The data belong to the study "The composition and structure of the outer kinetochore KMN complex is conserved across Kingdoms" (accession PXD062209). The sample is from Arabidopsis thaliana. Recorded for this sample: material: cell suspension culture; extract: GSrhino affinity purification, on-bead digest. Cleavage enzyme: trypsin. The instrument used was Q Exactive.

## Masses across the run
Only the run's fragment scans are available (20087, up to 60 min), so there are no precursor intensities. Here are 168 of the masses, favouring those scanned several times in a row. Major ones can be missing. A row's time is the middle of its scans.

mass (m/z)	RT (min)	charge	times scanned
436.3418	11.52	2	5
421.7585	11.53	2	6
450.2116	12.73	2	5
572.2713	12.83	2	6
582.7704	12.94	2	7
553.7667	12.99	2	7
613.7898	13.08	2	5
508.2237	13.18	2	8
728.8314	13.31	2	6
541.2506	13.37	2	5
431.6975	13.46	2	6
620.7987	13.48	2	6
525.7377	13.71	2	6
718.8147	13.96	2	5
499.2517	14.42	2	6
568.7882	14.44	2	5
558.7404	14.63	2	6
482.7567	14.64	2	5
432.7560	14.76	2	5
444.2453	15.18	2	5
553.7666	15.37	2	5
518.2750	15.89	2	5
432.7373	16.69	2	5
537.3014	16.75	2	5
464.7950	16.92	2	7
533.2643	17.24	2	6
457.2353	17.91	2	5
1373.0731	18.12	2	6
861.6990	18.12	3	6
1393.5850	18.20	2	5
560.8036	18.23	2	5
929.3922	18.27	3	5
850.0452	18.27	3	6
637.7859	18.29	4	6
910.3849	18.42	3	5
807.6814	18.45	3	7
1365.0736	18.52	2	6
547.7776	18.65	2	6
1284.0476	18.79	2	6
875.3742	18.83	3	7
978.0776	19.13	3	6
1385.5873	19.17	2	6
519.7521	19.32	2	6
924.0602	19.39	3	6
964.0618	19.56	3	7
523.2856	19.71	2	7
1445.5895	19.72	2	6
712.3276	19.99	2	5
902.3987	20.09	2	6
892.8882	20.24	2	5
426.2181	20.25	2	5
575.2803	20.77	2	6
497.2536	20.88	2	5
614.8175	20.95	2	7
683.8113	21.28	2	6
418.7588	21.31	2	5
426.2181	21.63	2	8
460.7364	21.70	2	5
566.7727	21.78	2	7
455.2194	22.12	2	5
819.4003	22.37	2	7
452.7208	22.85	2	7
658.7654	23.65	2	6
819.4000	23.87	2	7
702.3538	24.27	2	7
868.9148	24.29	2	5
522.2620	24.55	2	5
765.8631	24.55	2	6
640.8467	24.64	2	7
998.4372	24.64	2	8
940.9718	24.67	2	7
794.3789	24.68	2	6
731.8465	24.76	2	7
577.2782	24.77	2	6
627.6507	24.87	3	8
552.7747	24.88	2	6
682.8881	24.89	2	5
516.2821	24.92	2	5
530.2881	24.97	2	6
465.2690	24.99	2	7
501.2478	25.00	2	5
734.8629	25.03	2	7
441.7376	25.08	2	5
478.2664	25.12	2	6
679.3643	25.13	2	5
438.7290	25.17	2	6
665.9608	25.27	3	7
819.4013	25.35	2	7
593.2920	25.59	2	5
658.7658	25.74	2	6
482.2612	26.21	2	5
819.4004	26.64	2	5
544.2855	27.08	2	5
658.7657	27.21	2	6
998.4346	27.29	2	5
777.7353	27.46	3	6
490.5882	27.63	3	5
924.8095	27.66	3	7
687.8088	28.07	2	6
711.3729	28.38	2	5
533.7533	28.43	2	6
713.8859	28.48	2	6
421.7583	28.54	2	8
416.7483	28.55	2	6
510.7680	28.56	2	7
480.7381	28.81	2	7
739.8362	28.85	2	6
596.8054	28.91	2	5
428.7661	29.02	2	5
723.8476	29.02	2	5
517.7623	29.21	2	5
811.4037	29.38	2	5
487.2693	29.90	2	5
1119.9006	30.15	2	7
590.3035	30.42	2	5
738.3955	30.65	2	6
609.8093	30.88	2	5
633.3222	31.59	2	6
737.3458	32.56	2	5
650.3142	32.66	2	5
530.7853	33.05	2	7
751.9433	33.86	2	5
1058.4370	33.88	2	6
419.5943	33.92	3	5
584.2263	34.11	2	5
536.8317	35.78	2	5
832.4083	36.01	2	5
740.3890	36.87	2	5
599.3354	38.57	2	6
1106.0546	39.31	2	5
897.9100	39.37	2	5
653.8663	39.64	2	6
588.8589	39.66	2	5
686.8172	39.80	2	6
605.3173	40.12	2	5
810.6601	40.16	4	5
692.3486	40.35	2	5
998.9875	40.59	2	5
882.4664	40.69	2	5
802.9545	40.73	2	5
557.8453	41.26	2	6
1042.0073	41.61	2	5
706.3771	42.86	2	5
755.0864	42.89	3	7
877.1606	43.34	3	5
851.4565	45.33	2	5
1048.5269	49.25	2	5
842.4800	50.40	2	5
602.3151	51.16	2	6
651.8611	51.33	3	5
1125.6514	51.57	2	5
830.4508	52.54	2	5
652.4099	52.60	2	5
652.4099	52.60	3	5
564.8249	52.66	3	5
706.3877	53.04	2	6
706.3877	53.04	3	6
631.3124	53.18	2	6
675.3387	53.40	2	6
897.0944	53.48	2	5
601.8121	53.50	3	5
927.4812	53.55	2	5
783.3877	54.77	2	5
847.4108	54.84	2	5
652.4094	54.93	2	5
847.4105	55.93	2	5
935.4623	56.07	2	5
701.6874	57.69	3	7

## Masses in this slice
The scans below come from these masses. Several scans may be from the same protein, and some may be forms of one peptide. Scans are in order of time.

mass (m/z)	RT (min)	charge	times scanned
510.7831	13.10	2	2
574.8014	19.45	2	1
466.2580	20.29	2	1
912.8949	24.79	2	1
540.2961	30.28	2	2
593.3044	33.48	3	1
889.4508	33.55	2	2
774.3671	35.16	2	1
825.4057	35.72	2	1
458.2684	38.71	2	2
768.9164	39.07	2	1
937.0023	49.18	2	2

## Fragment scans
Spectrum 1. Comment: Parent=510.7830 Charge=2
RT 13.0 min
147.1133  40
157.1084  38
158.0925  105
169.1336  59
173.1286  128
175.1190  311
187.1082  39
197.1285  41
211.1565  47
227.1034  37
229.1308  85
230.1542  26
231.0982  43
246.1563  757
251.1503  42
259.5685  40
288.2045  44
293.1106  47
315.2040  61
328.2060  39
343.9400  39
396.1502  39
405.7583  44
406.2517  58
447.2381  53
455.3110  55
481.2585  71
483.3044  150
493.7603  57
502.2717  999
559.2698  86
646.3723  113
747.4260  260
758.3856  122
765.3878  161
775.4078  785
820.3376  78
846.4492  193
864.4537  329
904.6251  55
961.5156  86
Peak annotations:
175.1190  y1 +R
246.1563  y2 +A
765.3878  y6
864.4537  y7 +V
483.3044  b4
646.3723  b5 +Y
775.4078  b6 +E
846.4492  b7 +A
157.1084  y1-H2O
158.0925  y1-NH3
229.1308  y2-NH3
758.3856  b6-NH3
455.3110  a4
502.2717  p-NH3 2+
Top hit: RVVQYEAR
Probability: 99%
Source protein: DNA-directed RNA polymerases II, IV and V subunit 12 (NRPB12, Q9FLM8)

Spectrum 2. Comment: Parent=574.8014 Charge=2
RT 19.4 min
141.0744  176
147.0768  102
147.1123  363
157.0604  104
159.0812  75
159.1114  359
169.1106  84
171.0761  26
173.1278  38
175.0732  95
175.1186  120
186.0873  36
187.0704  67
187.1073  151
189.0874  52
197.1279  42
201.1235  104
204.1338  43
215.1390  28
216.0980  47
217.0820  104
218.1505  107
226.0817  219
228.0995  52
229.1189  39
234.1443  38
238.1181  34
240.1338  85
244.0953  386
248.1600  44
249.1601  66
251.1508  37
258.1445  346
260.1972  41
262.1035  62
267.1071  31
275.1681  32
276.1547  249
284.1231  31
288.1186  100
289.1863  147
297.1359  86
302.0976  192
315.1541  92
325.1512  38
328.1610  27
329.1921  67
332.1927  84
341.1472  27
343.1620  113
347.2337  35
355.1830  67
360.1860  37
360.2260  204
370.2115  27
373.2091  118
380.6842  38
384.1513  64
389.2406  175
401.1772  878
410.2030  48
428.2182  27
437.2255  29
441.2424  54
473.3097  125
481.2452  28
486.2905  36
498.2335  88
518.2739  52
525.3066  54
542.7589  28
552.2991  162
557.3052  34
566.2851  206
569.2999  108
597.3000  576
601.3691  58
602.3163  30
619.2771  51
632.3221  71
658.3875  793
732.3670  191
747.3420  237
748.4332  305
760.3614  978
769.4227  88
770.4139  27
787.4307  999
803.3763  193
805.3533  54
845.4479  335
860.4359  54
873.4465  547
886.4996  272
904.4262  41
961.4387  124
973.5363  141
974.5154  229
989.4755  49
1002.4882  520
Peak annotations:
147.1123  y1 +K
276.1547  y2 +E
389.2406  y3 +L
552.2991  y4 +Y
401.1772  b3 +RED
498.2335  b4 +P
597.3000  b5 +V
760.3614  b6 +Y
380.6842  b6 2+
873.4465  b7 +L
437.2255  b7 2+
1002.4882  b8 +E
258.1445  y2-H2O
845.4479  y7-H2O
384.1513  b3-NH3
428.2182  b7-H2O 2+
569.2999  a5
732.3670  a6
566.2851  p-NH3 2+
602.3163  int PVYLE
Top hit: REDPVYLEK
Probability: 99%
Source protein: Transcription initiation factor TFIID subunit 2 (TAF2, Q8LPF0)

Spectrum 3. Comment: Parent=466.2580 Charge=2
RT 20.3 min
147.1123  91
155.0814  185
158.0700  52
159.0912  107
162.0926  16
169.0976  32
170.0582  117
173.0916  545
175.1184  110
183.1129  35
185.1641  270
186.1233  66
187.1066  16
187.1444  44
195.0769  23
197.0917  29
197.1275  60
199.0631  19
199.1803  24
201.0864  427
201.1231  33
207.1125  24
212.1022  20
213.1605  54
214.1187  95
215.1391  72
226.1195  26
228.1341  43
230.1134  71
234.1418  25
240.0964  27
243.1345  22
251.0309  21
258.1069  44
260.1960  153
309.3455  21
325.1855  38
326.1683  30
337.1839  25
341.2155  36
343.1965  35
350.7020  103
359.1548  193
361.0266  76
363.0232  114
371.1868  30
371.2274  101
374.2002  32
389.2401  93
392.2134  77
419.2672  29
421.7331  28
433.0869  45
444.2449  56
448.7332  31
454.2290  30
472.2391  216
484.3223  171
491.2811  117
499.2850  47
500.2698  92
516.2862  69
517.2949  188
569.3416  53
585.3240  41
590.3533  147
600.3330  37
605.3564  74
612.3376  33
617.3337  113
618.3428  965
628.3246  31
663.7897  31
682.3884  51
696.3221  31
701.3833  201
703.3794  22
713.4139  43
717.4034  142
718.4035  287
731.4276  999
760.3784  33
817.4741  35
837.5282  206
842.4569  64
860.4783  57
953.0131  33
Peak annotations:
147.1123  y1 +K
260.1960  y2 +I
389.2401  y3 +E
517.2949  y4 +Q
618.3428  y5 +T
731.4276  y6 +I
201.0864  b2 +AE
371.2274  y3-H2O
499.2850  y4-H2O
500.2698  y4-NH3
600.3330  y5-H2O
713.4139  y6-H2O
842.4569  y7-H2O
421.7331  y7-H2O 2+
173.0916  a2
187.1444  int IT-CO
197.1275  int IT-H2O
212.1022  int TQ-H2O
215.1391  int IT
230.1134  int TQ
240.0964  int QE-H2O
243.1345  int EI
258.1069  int QE
325.1855  int ITQ-H2O
343.1965  int ITQ
359.1548  int TQE
472.2391  int EITQ
Top hit: AEITQEIK
Probability: 99%
Source protein: Knl1 C-terminal RWD domain-containing protein (C24_LOCUS7345, A0A5S9WX27)

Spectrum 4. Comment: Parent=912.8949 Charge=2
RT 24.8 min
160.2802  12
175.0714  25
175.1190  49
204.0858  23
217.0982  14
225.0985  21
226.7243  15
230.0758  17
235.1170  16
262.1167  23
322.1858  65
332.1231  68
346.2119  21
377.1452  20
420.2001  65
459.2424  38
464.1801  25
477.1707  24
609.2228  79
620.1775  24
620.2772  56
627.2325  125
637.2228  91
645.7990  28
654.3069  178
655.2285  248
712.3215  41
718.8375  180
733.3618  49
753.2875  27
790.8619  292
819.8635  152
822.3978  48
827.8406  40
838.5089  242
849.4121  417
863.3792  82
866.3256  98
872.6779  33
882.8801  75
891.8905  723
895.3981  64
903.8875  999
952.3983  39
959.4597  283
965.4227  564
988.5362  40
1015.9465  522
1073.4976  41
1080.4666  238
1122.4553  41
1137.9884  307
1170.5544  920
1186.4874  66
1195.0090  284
Peak annotations:
175.1190  y1 +R
420.2001  y3 +MN
620.2772  y5 +AE
733.3618  y6 +I
959.4597  y8 +PE
1073.4976  y9 +N
1170.5544  y10 +P
654.3069  y11 2+ +H
790.8619  y14 2+ +GTD
655.2285  b6
866.3256  b8 +PN
645.7990  y11-NH3 2+
637.2228  b6-H2O
627.2325  a6
903.8875  p-H2O 2+
235.1170  int HP
332.1231  int AEM
Top hit: EDGTDHPNPEIAEMNR
Probability: 99%
Source protein: Pre-mRNA-splicing factor 38 (PRP38, Q8LB54)

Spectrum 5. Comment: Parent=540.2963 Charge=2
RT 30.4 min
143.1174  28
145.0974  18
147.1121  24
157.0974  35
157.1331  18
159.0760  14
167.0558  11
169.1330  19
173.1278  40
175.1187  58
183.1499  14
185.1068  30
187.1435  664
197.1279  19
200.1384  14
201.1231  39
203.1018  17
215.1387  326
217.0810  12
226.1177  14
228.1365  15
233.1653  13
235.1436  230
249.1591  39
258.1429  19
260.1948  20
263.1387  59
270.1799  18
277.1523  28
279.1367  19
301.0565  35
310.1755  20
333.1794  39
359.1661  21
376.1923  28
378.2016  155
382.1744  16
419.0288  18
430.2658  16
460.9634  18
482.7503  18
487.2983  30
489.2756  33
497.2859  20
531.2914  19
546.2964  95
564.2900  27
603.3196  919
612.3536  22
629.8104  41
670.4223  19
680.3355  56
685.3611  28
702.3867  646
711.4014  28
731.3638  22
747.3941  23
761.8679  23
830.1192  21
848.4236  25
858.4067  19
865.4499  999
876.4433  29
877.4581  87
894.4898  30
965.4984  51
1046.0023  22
Peak annotations:
175.1187  y1 +R
376.1923  y3 +NS
489.2756  y4 +L
546.2964  y5 +G
603.3196  y6 +G
702.3867  y7 +V
865.4499  y8 +Y
215.1387  b2 +TL
378.2016  b3 +Y
359.1661  y3-NH3
685.3611  y7-NH3
848.4236  y8-NH3
197.1279  b2-H2O
187.1435  a2
531.2914  p-H2O 2+
157.0974  int VG
235.1436  int YV-CO
249.1591  int LY-CO
263.1387  int YV
277.1523  int LY
Top hit: TLYVGGLNSR
Probability: 99%
Source protein: Zinc finger CCCH domain-containing protein 4 (At1g07360, Q9LNV5) (or a close relative)

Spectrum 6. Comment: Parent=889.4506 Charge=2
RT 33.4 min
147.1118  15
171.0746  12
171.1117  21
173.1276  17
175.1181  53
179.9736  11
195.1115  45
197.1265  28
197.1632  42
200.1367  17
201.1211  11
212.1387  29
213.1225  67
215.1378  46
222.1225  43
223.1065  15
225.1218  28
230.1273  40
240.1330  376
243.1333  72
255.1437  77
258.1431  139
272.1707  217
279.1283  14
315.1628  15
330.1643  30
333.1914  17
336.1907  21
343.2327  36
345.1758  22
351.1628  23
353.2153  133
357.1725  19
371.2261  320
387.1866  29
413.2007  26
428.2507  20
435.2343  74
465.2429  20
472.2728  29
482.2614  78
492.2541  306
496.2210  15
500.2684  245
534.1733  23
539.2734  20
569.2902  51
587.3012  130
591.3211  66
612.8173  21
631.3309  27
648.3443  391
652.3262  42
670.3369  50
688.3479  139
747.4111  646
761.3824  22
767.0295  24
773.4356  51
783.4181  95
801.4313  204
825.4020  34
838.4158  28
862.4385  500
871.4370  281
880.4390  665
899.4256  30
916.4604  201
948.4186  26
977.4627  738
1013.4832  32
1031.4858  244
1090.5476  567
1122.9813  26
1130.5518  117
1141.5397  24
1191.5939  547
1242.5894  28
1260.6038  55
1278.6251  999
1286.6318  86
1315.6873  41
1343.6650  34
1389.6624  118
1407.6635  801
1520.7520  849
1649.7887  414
Peak annotations:
175.1181  y1 +R
272.1707  y2 +P
435.2343  y3 +Y
492.2541  y4 +G
591.3211  y5 +V
648.3443  y6 +G
747.4111  y7 +V
862.4385  y8 +D
977.4627  y9 +D
1090.5476  y10 +I
1191.5939  y11 +T
1278.6251  y12 +S
1407.6635  y13 +E
1520.7520  y14 +I
1649.7887  y15 +E
825.4020  y15 2+
258.1431  b2 +KE
371.2261  b3 +I
500.2684  b4 +E
587.3012  b5 +S
688.3479  b6 +T
801.4313  b7 +I
916.4604  b8 +D
1031.4858  b9 +D
1130.5518  b10 +V
1286.6318  b12 +GV
1343.6650  b13 +G
255.1437  y2-NH3
1389.6624  y13-H2O
240.1330  b2-H2O
353.2153  b3-H2O
482.2614  b4-H2O
569.2902  b5-H2O
670.3369  b6-H2O
783.4181  b7-H2O
899.4256  b8-NH3
1013.4832  b9-H2O
343.2327  a3
472.2728  a4
773.4356  a7
880.4390  p-H2O 2+
197.1265  int TI-H2O
215.1378  int TI
225.1218  int EI-H2O
243.1333  int EI
330.1643  int IES
Top hit: KEIESTIDDVGVGYPR
Probability: 99%
Source protein: Knl1 C-terminal RWD domain-containing protein (C24_LOCUS7345, A0A5S9WX27)

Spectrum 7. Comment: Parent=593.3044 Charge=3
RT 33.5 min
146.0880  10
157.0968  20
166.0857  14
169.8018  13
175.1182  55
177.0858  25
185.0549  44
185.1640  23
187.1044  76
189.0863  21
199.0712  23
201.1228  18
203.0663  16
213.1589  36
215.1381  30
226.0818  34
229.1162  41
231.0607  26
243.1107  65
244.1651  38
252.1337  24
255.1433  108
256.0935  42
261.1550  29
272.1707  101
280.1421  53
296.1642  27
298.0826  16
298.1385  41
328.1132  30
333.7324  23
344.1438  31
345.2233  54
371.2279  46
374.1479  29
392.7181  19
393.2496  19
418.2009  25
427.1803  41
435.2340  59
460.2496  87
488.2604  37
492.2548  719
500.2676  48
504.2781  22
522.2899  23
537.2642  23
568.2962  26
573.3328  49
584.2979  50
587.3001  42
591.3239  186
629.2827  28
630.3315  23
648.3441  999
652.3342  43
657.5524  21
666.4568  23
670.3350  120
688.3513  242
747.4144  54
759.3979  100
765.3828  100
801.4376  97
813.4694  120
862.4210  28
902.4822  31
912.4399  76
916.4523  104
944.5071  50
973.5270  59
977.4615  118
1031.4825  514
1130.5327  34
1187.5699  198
The same neutral mass as scan 6, at another charge and at about the same time. The peaks in common include that scan's y1, y2, y3, y4, y5, y6, y7 and y9.
Peak annotations:
175.1182  y1 +R
272.1707  y2 +P
435.2340  y3 +Y
492.2548  y4 +G
591.3239  y5 +V
296.1642  y5 2+
648.3441  y6 +G
747.4144  y7 +V
977.4615  y9 +DD
371.2279  b3 +KEI
500.2676  b4 +E
587.3001  b5 +S
688.3513  b6 +T
801.4376  b7 +I
916.4523  b8 +D
1031.4825  b9 +D
1187.5699  b11 +VG
255.1433  y2-NH3
418.2009  y3-NH3
537.2642  y10-NH3 2+
670.3350  b6-H2O
157.0968  int VG
189.0863  int ST
201.1228  int ID-CO
203.0663  int DD-CO
215.1381  int TI
229.1162  int ID
231.0607  int DD
344.1438  int IDD
Top hit: KEIESTIDDVGVGYPR
Probability: 99%
Source protein: Knl1 C-terminal RWD domain-containing protein (C24_LOCUS7345, A0A5S9WX27)

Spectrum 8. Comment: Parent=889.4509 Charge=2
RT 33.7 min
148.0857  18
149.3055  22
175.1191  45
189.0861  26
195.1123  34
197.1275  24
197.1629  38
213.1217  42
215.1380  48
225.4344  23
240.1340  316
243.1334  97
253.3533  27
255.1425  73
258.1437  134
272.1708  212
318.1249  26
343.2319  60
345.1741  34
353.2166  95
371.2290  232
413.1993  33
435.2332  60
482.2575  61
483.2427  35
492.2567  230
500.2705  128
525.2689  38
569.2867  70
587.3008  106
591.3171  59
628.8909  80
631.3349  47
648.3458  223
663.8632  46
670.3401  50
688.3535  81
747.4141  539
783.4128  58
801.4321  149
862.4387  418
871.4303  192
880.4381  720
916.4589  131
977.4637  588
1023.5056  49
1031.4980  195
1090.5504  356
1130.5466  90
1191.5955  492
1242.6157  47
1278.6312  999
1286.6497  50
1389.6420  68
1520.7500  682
Same precursor as scan 6 and at about the same time. Shared peaks include scan 6's y6, y7, y8, y9, y10, y11, y12 and y14.
Peak annotations:
175.1191  y1 +R
272.1708  y2 +P
435.2332  y3 +Y
492.2567  y4 +G
591.3171  y5 +V
648.3458  y6 +G
747.4141  y7 +V
862.4387  y8 +D
977.4637  y9 +D
1090.5504  y10 +I
1191.5955  y11 +T
1278.6312  y12 +S
1520.7500  y14 +IE
258.1437  b2 +KE
371.2290  b3 +I
500.2705  b4 +E
587.3008  b5 +S
688.3535  b6 +T
801.4321  b7 +I
916.4589  b8 +D
1031.4980  b9 +D
1130.5466  b10 +V
1286.6497  b12 +GV
255.1425  y2-NH3
1389.6420  y13-H2O
240.1340  b2-H2O
353.2166  b3-H2O
482.2575  b4-H2O
483.2427  b4-NH3
569.2867  b5-H2O
670.3401  b6-H2O
783.4128  b7-H2O
343.2319  a3
880.4381  p-H2O 2+
189.0861  int ST
197.1275  int TI-H2O
215.1380  int TI
243.1334  int EI
Top hit: KEIESTIDDVGVGYPR
Probability: 98%
Source protein: Knl1 C-terminal RWD domain-containing protein (C24_LOCUS7345, A0A5S9WX27)

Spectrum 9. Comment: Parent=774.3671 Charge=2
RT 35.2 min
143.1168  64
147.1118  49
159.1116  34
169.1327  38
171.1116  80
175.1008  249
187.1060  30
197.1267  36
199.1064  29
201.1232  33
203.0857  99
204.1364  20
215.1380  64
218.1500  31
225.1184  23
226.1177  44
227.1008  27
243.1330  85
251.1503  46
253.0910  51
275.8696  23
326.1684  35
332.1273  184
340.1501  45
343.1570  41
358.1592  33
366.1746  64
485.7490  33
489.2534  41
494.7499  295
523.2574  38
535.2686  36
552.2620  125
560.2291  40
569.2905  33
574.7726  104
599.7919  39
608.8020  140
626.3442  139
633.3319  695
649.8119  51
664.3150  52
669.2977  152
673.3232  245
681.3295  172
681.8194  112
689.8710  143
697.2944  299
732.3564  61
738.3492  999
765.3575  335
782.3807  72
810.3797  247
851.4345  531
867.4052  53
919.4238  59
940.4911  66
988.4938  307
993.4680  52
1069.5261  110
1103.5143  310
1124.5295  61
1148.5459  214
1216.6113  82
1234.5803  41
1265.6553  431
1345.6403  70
Peak annotations:
523.2574  y5
681.3295  y7 +GT
738.3492  y8 +G
851.4345  y9 +L
988.4938  y10 +H
494.7499  y10 2+
1103.5143  y11 +D
552.2620  y11 2+
1216.6113  y12 +L
608.8020  y12 2+
1345.6403  y13 +E
673.3232  y13 2+
203.0857  b2 +AM
332.1273  b3 +E
560.2291  b5 +LD
697.2944  b6 +H
810.3797  b7 +L
867.4052  b8 +G
664.3150  y7-NH3
485.7490  y10-H2O 2+
599.7919  y12-H2O 2+
669.2977  a6
782.3807  a7
765.3575  p-H2O 2+
143.1168  int LG-CO
171.1116  int LG
215.1380  int EL-CO
243.1330  int EL
251.1503  int HL
253.0910  int DH
340.1501  int ELD-H2O
358.1592  int ELD
366.1746  int LDH
Top hit: AMELDHLGGTFGGSR
Probability: 99%
Source protein: Pre-mRNA-splicing factor 38 (PRP38, Q8LB54)

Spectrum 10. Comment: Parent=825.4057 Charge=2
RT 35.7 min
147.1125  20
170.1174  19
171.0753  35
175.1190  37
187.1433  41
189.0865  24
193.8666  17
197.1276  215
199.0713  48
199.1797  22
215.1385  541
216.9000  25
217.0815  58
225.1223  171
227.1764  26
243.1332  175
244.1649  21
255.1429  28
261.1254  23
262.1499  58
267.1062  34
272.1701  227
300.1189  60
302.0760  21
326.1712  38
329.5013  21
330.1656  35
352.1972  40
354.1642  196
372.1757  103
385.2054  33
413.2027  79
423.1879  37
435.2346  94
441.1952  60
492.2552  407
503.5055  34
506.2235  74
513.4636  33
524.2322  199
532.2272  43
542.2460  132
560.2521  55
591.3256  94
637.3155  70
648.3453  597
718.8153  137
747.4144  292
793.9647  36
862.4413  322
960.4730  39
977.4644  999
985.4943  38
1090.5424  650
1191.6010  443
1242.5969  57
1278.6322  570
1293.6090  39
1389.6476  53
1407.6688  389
Relative to scan 6, this peptide measures about 128.09 Da lighter. Recurring here: that scan's y6, y7, y8, y9, y10, y11, y12 and y13. Moved by the same mass: scan 6's b3 to 243.1332 (b2 here), b4 to 372.1757 (b3 here), b6 to 560.2521 (b5 here).
Peak annotations:
175.1190  y1 +R
272.1701  y2 +P
435.2346  y3 +Y
492.2552  y4 +G
591.3256  y5 +V
648.3453  y6 +G
747.4144  y7 +V
862.4413  y8 +D
977.4644  y9 +D
1090.5424  y10 +I
1191.6010  y11 +T
1278.6322  y12 +S
1407.6688  y13 +E
243.1332  b2 +EI
372.1757  b3 +E
560.2521  b5 +ST
255.1429  y2-NH3
1389.6476  y13-H2O
225.1223  b2-H2O
354.1642  b3-H2O
441.1952  b4-H2O
542.2460  b5-H2O
215.1385  a2
171.0753  int ST-H2O
189.0865  int ST
199.0713  int ES-H2O
217.0815  int ES
261.1254  int YP
330.1656  int IES
Top hit: EIESTIDDVGVGYPR
Probability: 99%
Source protein: Knl1 C-terminal RWD domain-containing protein (C24_LOCUS7345, A0A5S9WX27)

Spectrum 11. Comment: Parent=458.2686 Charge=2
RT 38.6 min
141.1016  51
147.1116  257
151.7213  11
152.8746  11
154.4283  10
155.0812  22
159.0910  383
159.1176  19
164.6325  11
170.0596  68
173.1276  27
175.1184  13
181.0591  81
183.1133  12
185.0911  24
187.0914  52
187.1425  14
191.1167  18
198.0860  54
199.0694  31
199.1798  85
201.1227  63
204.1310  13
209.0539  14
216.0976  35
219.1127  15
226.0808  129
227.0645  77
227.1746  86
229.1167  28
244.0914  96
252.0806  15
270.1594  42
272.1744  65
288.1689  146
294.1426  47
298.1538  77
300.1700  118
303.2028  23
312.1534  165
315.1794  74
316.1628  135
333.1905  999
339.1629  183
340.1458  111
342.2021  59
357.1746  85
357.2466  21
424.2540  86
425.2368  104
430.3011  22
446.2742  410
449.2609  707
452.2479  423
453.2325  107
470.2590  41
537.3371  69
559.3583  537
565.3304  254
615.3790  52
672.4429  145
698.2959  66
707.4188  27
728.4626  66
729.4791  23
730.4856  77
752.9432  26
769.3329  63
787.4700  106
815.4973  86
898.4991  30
Peak annotations:
147.1116  y1 +K
333.1905  y2 +W
446.2742  y3 +I
559.3583  y4 +L
672.4429  y5 +I
787.4700  y6 +D
244.0914  b2 +QD
357.1746  b3 +I
470.2590  b4 +L
315.1794  y2-H2O
316.1628  y2-NH3
226.0808  b2-H2O
227.0645  b2-NH3
339.1629  b3-H2O
340.1458  b3-NH3
452.2479  b4-H2O
453.2325  b4-NH3
565.3304  b5-H2O
216.0976  a2
449.2609  p-H2O 2+
199.1798  int IL-CO
201.1227  int DI-CO
227.1746  int IL
229.1167  int DI
272.1744  int IW-CO
300.1700  int IW
342.2021  int DIL
159.0910  imm(W)
Top hit: QDILIWK
Probability: 99%
Source protein: Knl1 C-terminal RWD domain-containing protein (C24_LOCUS7345, A0A5S9WX27)

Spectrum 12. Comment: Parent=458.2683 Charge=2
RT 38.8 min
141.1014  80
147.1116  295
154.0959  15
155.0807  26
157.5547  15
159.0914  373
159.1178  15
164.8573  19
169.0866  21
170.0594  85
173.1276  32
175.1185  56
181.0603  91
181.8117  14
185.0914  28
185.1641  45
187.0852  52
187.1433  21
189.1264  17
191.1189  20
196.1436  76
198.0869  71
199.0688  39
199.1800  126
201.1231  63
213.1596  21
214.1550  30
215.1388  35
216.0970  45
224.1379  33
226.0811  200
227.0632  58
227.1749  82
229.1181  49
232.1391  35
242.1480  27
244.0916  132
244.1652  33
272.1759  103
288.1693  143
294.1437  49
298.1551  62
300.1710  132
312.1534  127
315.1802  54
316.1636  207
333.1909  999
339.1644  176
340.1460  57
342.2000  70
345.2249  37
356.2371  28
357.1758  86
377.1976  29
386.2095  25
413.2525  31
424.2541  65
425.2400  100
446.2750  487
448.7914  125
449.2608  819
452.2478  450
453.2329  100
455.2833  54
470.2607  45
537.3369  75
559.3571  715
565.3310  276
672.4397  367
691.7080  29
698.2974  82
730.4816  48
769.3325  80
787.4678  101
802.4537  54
The same precursor as scan 11 and at about the same time. The peaks in common include that scan's b3, b4, y1, y2, y3, y4, y5 and y6.
Peak annotations:
147.1116  y1 +K
333.1909  y2 +W
446.2750  y3 +I
559.3571  y4 +L
672.4397  y5 +I
787.4678  y6 +D
244.0916  b2 +QD
357.1758  b3 +I
470.2607  b4 +L
315.1802  y2-H2O
316.1636  y2-NH3
226.0811  b2-H2O
227.0632  b2-NH3
339.1644  b3-H2O
340.1460  b3-NH3
452.2478  b4-H2O
453.2329  b4-NH3
565.3310  b5-H2O
216.0970  a2
449.2608  p-H2O 2+
199.1800  int IL-CO
201.1231  int DI-CO
227.1749  int IL
229.1181  int DI
272.1759  int IW-CO
300.1710  int IW
342.2000  int DIL
413.2525  int LIW
455.2833  int DILI
159.0914  imm(W)
Top hit: QDILIWK
Probability: 99%
Source protein: Knl1 C-terminal RWD domain-containing protein (C24_LOCUS7345, A0A5S9WX27)

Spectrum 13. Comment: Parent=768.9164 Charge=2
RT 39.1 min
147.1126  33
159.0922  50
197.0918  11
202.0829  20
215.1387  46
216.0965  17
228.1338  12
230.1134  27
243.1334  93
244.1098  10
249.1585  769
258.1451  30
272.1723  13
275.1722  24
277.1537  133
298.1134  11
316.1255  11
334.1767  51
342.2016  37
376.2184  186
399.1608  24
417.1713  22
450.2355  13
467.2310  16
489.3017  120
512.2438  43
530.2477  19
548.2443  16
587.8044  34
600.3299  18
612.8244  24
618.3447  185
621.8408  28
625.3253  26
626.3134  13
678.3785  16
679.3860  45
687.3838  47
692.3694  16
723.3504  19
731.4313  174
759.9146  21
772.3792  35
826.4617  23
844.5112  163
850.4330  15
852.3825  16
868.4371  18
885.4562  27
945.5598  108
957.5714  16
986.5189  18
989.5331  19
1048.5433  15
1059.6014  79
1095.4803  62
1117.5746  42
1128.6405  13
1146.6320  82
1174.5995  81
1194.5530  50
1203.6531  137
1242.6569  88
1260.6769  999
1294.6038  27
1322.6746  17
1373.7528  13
Peak annotations:
147.1126  y1 +K
275.1722  y2 +Q
376.2184  y3 +T
489.3017  y4 +I
618.3447  y5 +E
731.4313  y6 +L
844.5112  y7 +L
945.5598  y8 +T
1059.6014  y9 +N
1146.6320  y10 +S
1203.6531  y11 +G
1260.6769  y12 +G
1373.7528  y13 +I
687.3838  y13 2+
277.1537  b2 +YI
334.1767  b3 +G
258.1451  y2-NH3
600.3299  y5-H2O
1242.6569  y12-H2O
621.8408  y12-H2O 2+
678.3785  y13-H2O 2+
249.1585  a2
759.9146  p-H2O 2+
202.0829  int SN
215.1387  int TL
216.0965  int NT
228.1338  int IGG
230.1134  int TQ
243.1334  int LE
316.1255  int GGSN
Top hit: YIGGSNTLLEITQK
Probability: 99%
Source protein: Knl1 C-terminal RWD domain-containing protein (C24_LOCUS7345, A0A5S9WX27)

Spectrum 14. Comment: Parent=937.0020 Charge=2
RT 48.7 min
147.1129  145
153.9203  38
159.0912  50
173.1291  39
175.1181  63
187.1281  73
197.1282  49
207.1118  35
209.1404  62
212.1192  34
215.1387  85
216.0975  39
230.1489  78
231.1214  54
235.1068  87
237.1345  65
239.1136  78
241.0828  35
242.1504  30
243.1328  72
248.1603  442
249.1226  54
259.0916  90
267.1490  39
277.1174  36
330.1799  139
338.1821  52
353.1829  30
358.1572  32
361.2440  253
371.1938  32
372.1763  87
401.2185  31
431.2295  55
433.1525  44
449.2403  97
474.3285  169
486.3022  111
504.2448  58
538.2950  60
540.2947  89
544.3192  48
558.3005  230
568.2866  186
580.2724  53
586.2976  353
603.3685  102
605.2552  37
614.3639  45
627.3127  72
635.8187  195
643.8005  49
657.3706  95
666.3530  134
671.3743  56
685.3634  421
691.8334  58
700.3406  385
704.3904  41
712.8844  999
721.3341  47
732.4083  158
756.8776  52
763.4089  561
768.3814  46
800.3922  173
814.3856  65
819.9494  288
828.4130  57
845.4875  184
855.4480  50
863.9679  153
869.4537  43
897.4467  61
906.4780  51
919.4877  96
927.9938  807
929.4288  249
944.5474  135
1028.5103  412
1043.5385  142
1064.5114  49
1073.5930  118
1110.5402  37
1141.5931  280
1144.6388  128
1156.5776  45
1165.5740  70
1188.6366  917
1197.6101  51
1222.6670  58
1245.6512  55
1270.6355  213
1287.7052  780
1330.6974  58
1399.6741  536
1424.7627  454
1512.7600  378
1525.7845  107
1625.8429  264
Peak annotations:
147.1129  y1 +K
248.1603  y2 +T
361.2440  y3 +L
474.3285  y4 +L
603.3685  y5 +E
732.4083  y6 +E
845.4875  y7 +I
1188.6366  y10 +DEV
1287.7052  y11 +V
1424.7627  y12 +H
712.8844  y12 2+
763.4089  y13 2+ +T
819.9494  y14 2+ +L
235.1068  b2 +FS
449.2403  b4 +LT
586.2976  b5 +H
685.3634  b6 +V
800.3922  b7 +D
929.4288  b8 +E
1028.5103  b9 +V
1141.5931  b10 +I
1270.6355  b11 +E
635.8187  b11 2+
1399.6741  b12 +E
700.3406  b12 2+
1512.7600  b13 +L
756.8776  b13 2+
1625.8429  b14 +L
230.1489  y2-H2O
330.1799  b3-H2O
431.2295  b4-H2O
568.2866  b5-H2O
207.1118  a2
558.3005  a5
657.3706  a6
927.9938  p-H2O 2+
197.1282  int LT-H2O
209.1404  int HV-CO
215.1387  int LT
237.1345  int HV
239.1136  int TH
241.0828  int EE-H2O
243.1328  int IE
259.0916  int EE
338.1821  int THV
372.1763  int IEE
Top hit: FSLTHVDEVIEELLTK
Probability: 99%
Source protein: Pre-mRNA-splicing factor 38 (PRP38, Q8LB54)

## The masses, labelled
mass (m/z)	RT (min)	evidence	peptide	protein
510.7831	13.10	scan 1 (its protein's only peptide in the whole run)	RVVQYEAR	NRPB12 (rests on one peptide)
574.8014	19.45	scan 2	REDPVYLEK	TAF2
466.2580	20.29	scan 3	AEITQEIK	Knl1 C-terminal RWD domain-containing protein (A0A5S9WX27)
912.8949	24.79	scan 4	EDGTDHPNPEIAEMNR	PRP38
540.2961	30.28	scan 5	TLYVGGLNSR	At1g07360 (or a close relative)
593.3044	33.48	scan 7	KEIESTIDDVGVGYPR	Knl1 C-terminal RWD domain-containing protein (A0A5S9WX27)
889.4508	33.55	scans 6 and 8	KEIESTIDDVGVGYPR	Knl1 C-terminal RWD domain-containing protein (A0A5S9WX27)
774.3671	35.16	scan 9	AMELDHLGGTFGGSR	PRP38
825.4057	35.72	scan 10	EIESTIDDVGVGYPR	Knl1 C-terminal RWD domain-containing protein (A0A5S9WX27)
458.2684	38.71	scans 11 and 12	QDILIWK	Knl1 C-terminal RWD domain-containing protein (A0A5S9WX27)
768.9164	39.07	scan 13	YIGGSNTLLEITQK	Knl1 C-terminal RWD domain-containing protein (A0A5S9WX27)
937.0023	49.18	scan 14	FSLTHVDEVIEELLTK	PRP38

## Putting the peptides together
- Scans 3, 6, 7, 8, 10, 11, 12 and 13: 5 peptides of Knl1 C-terminal RWD domain-containing protein (C24_LOCUS7345, A0A5S9WX27). These scans cover residues 957-964, 1012-1018, 1088-1101 and 1195-1210 of its 1227 residues.
- Scans 4, 9 and 14: 3 peptides of Pre-mRNA-splicing factor 38 (PRP38, Q8LB54). These scans cover residues 51-65, 139-154 and 328-343 of its 355 residues.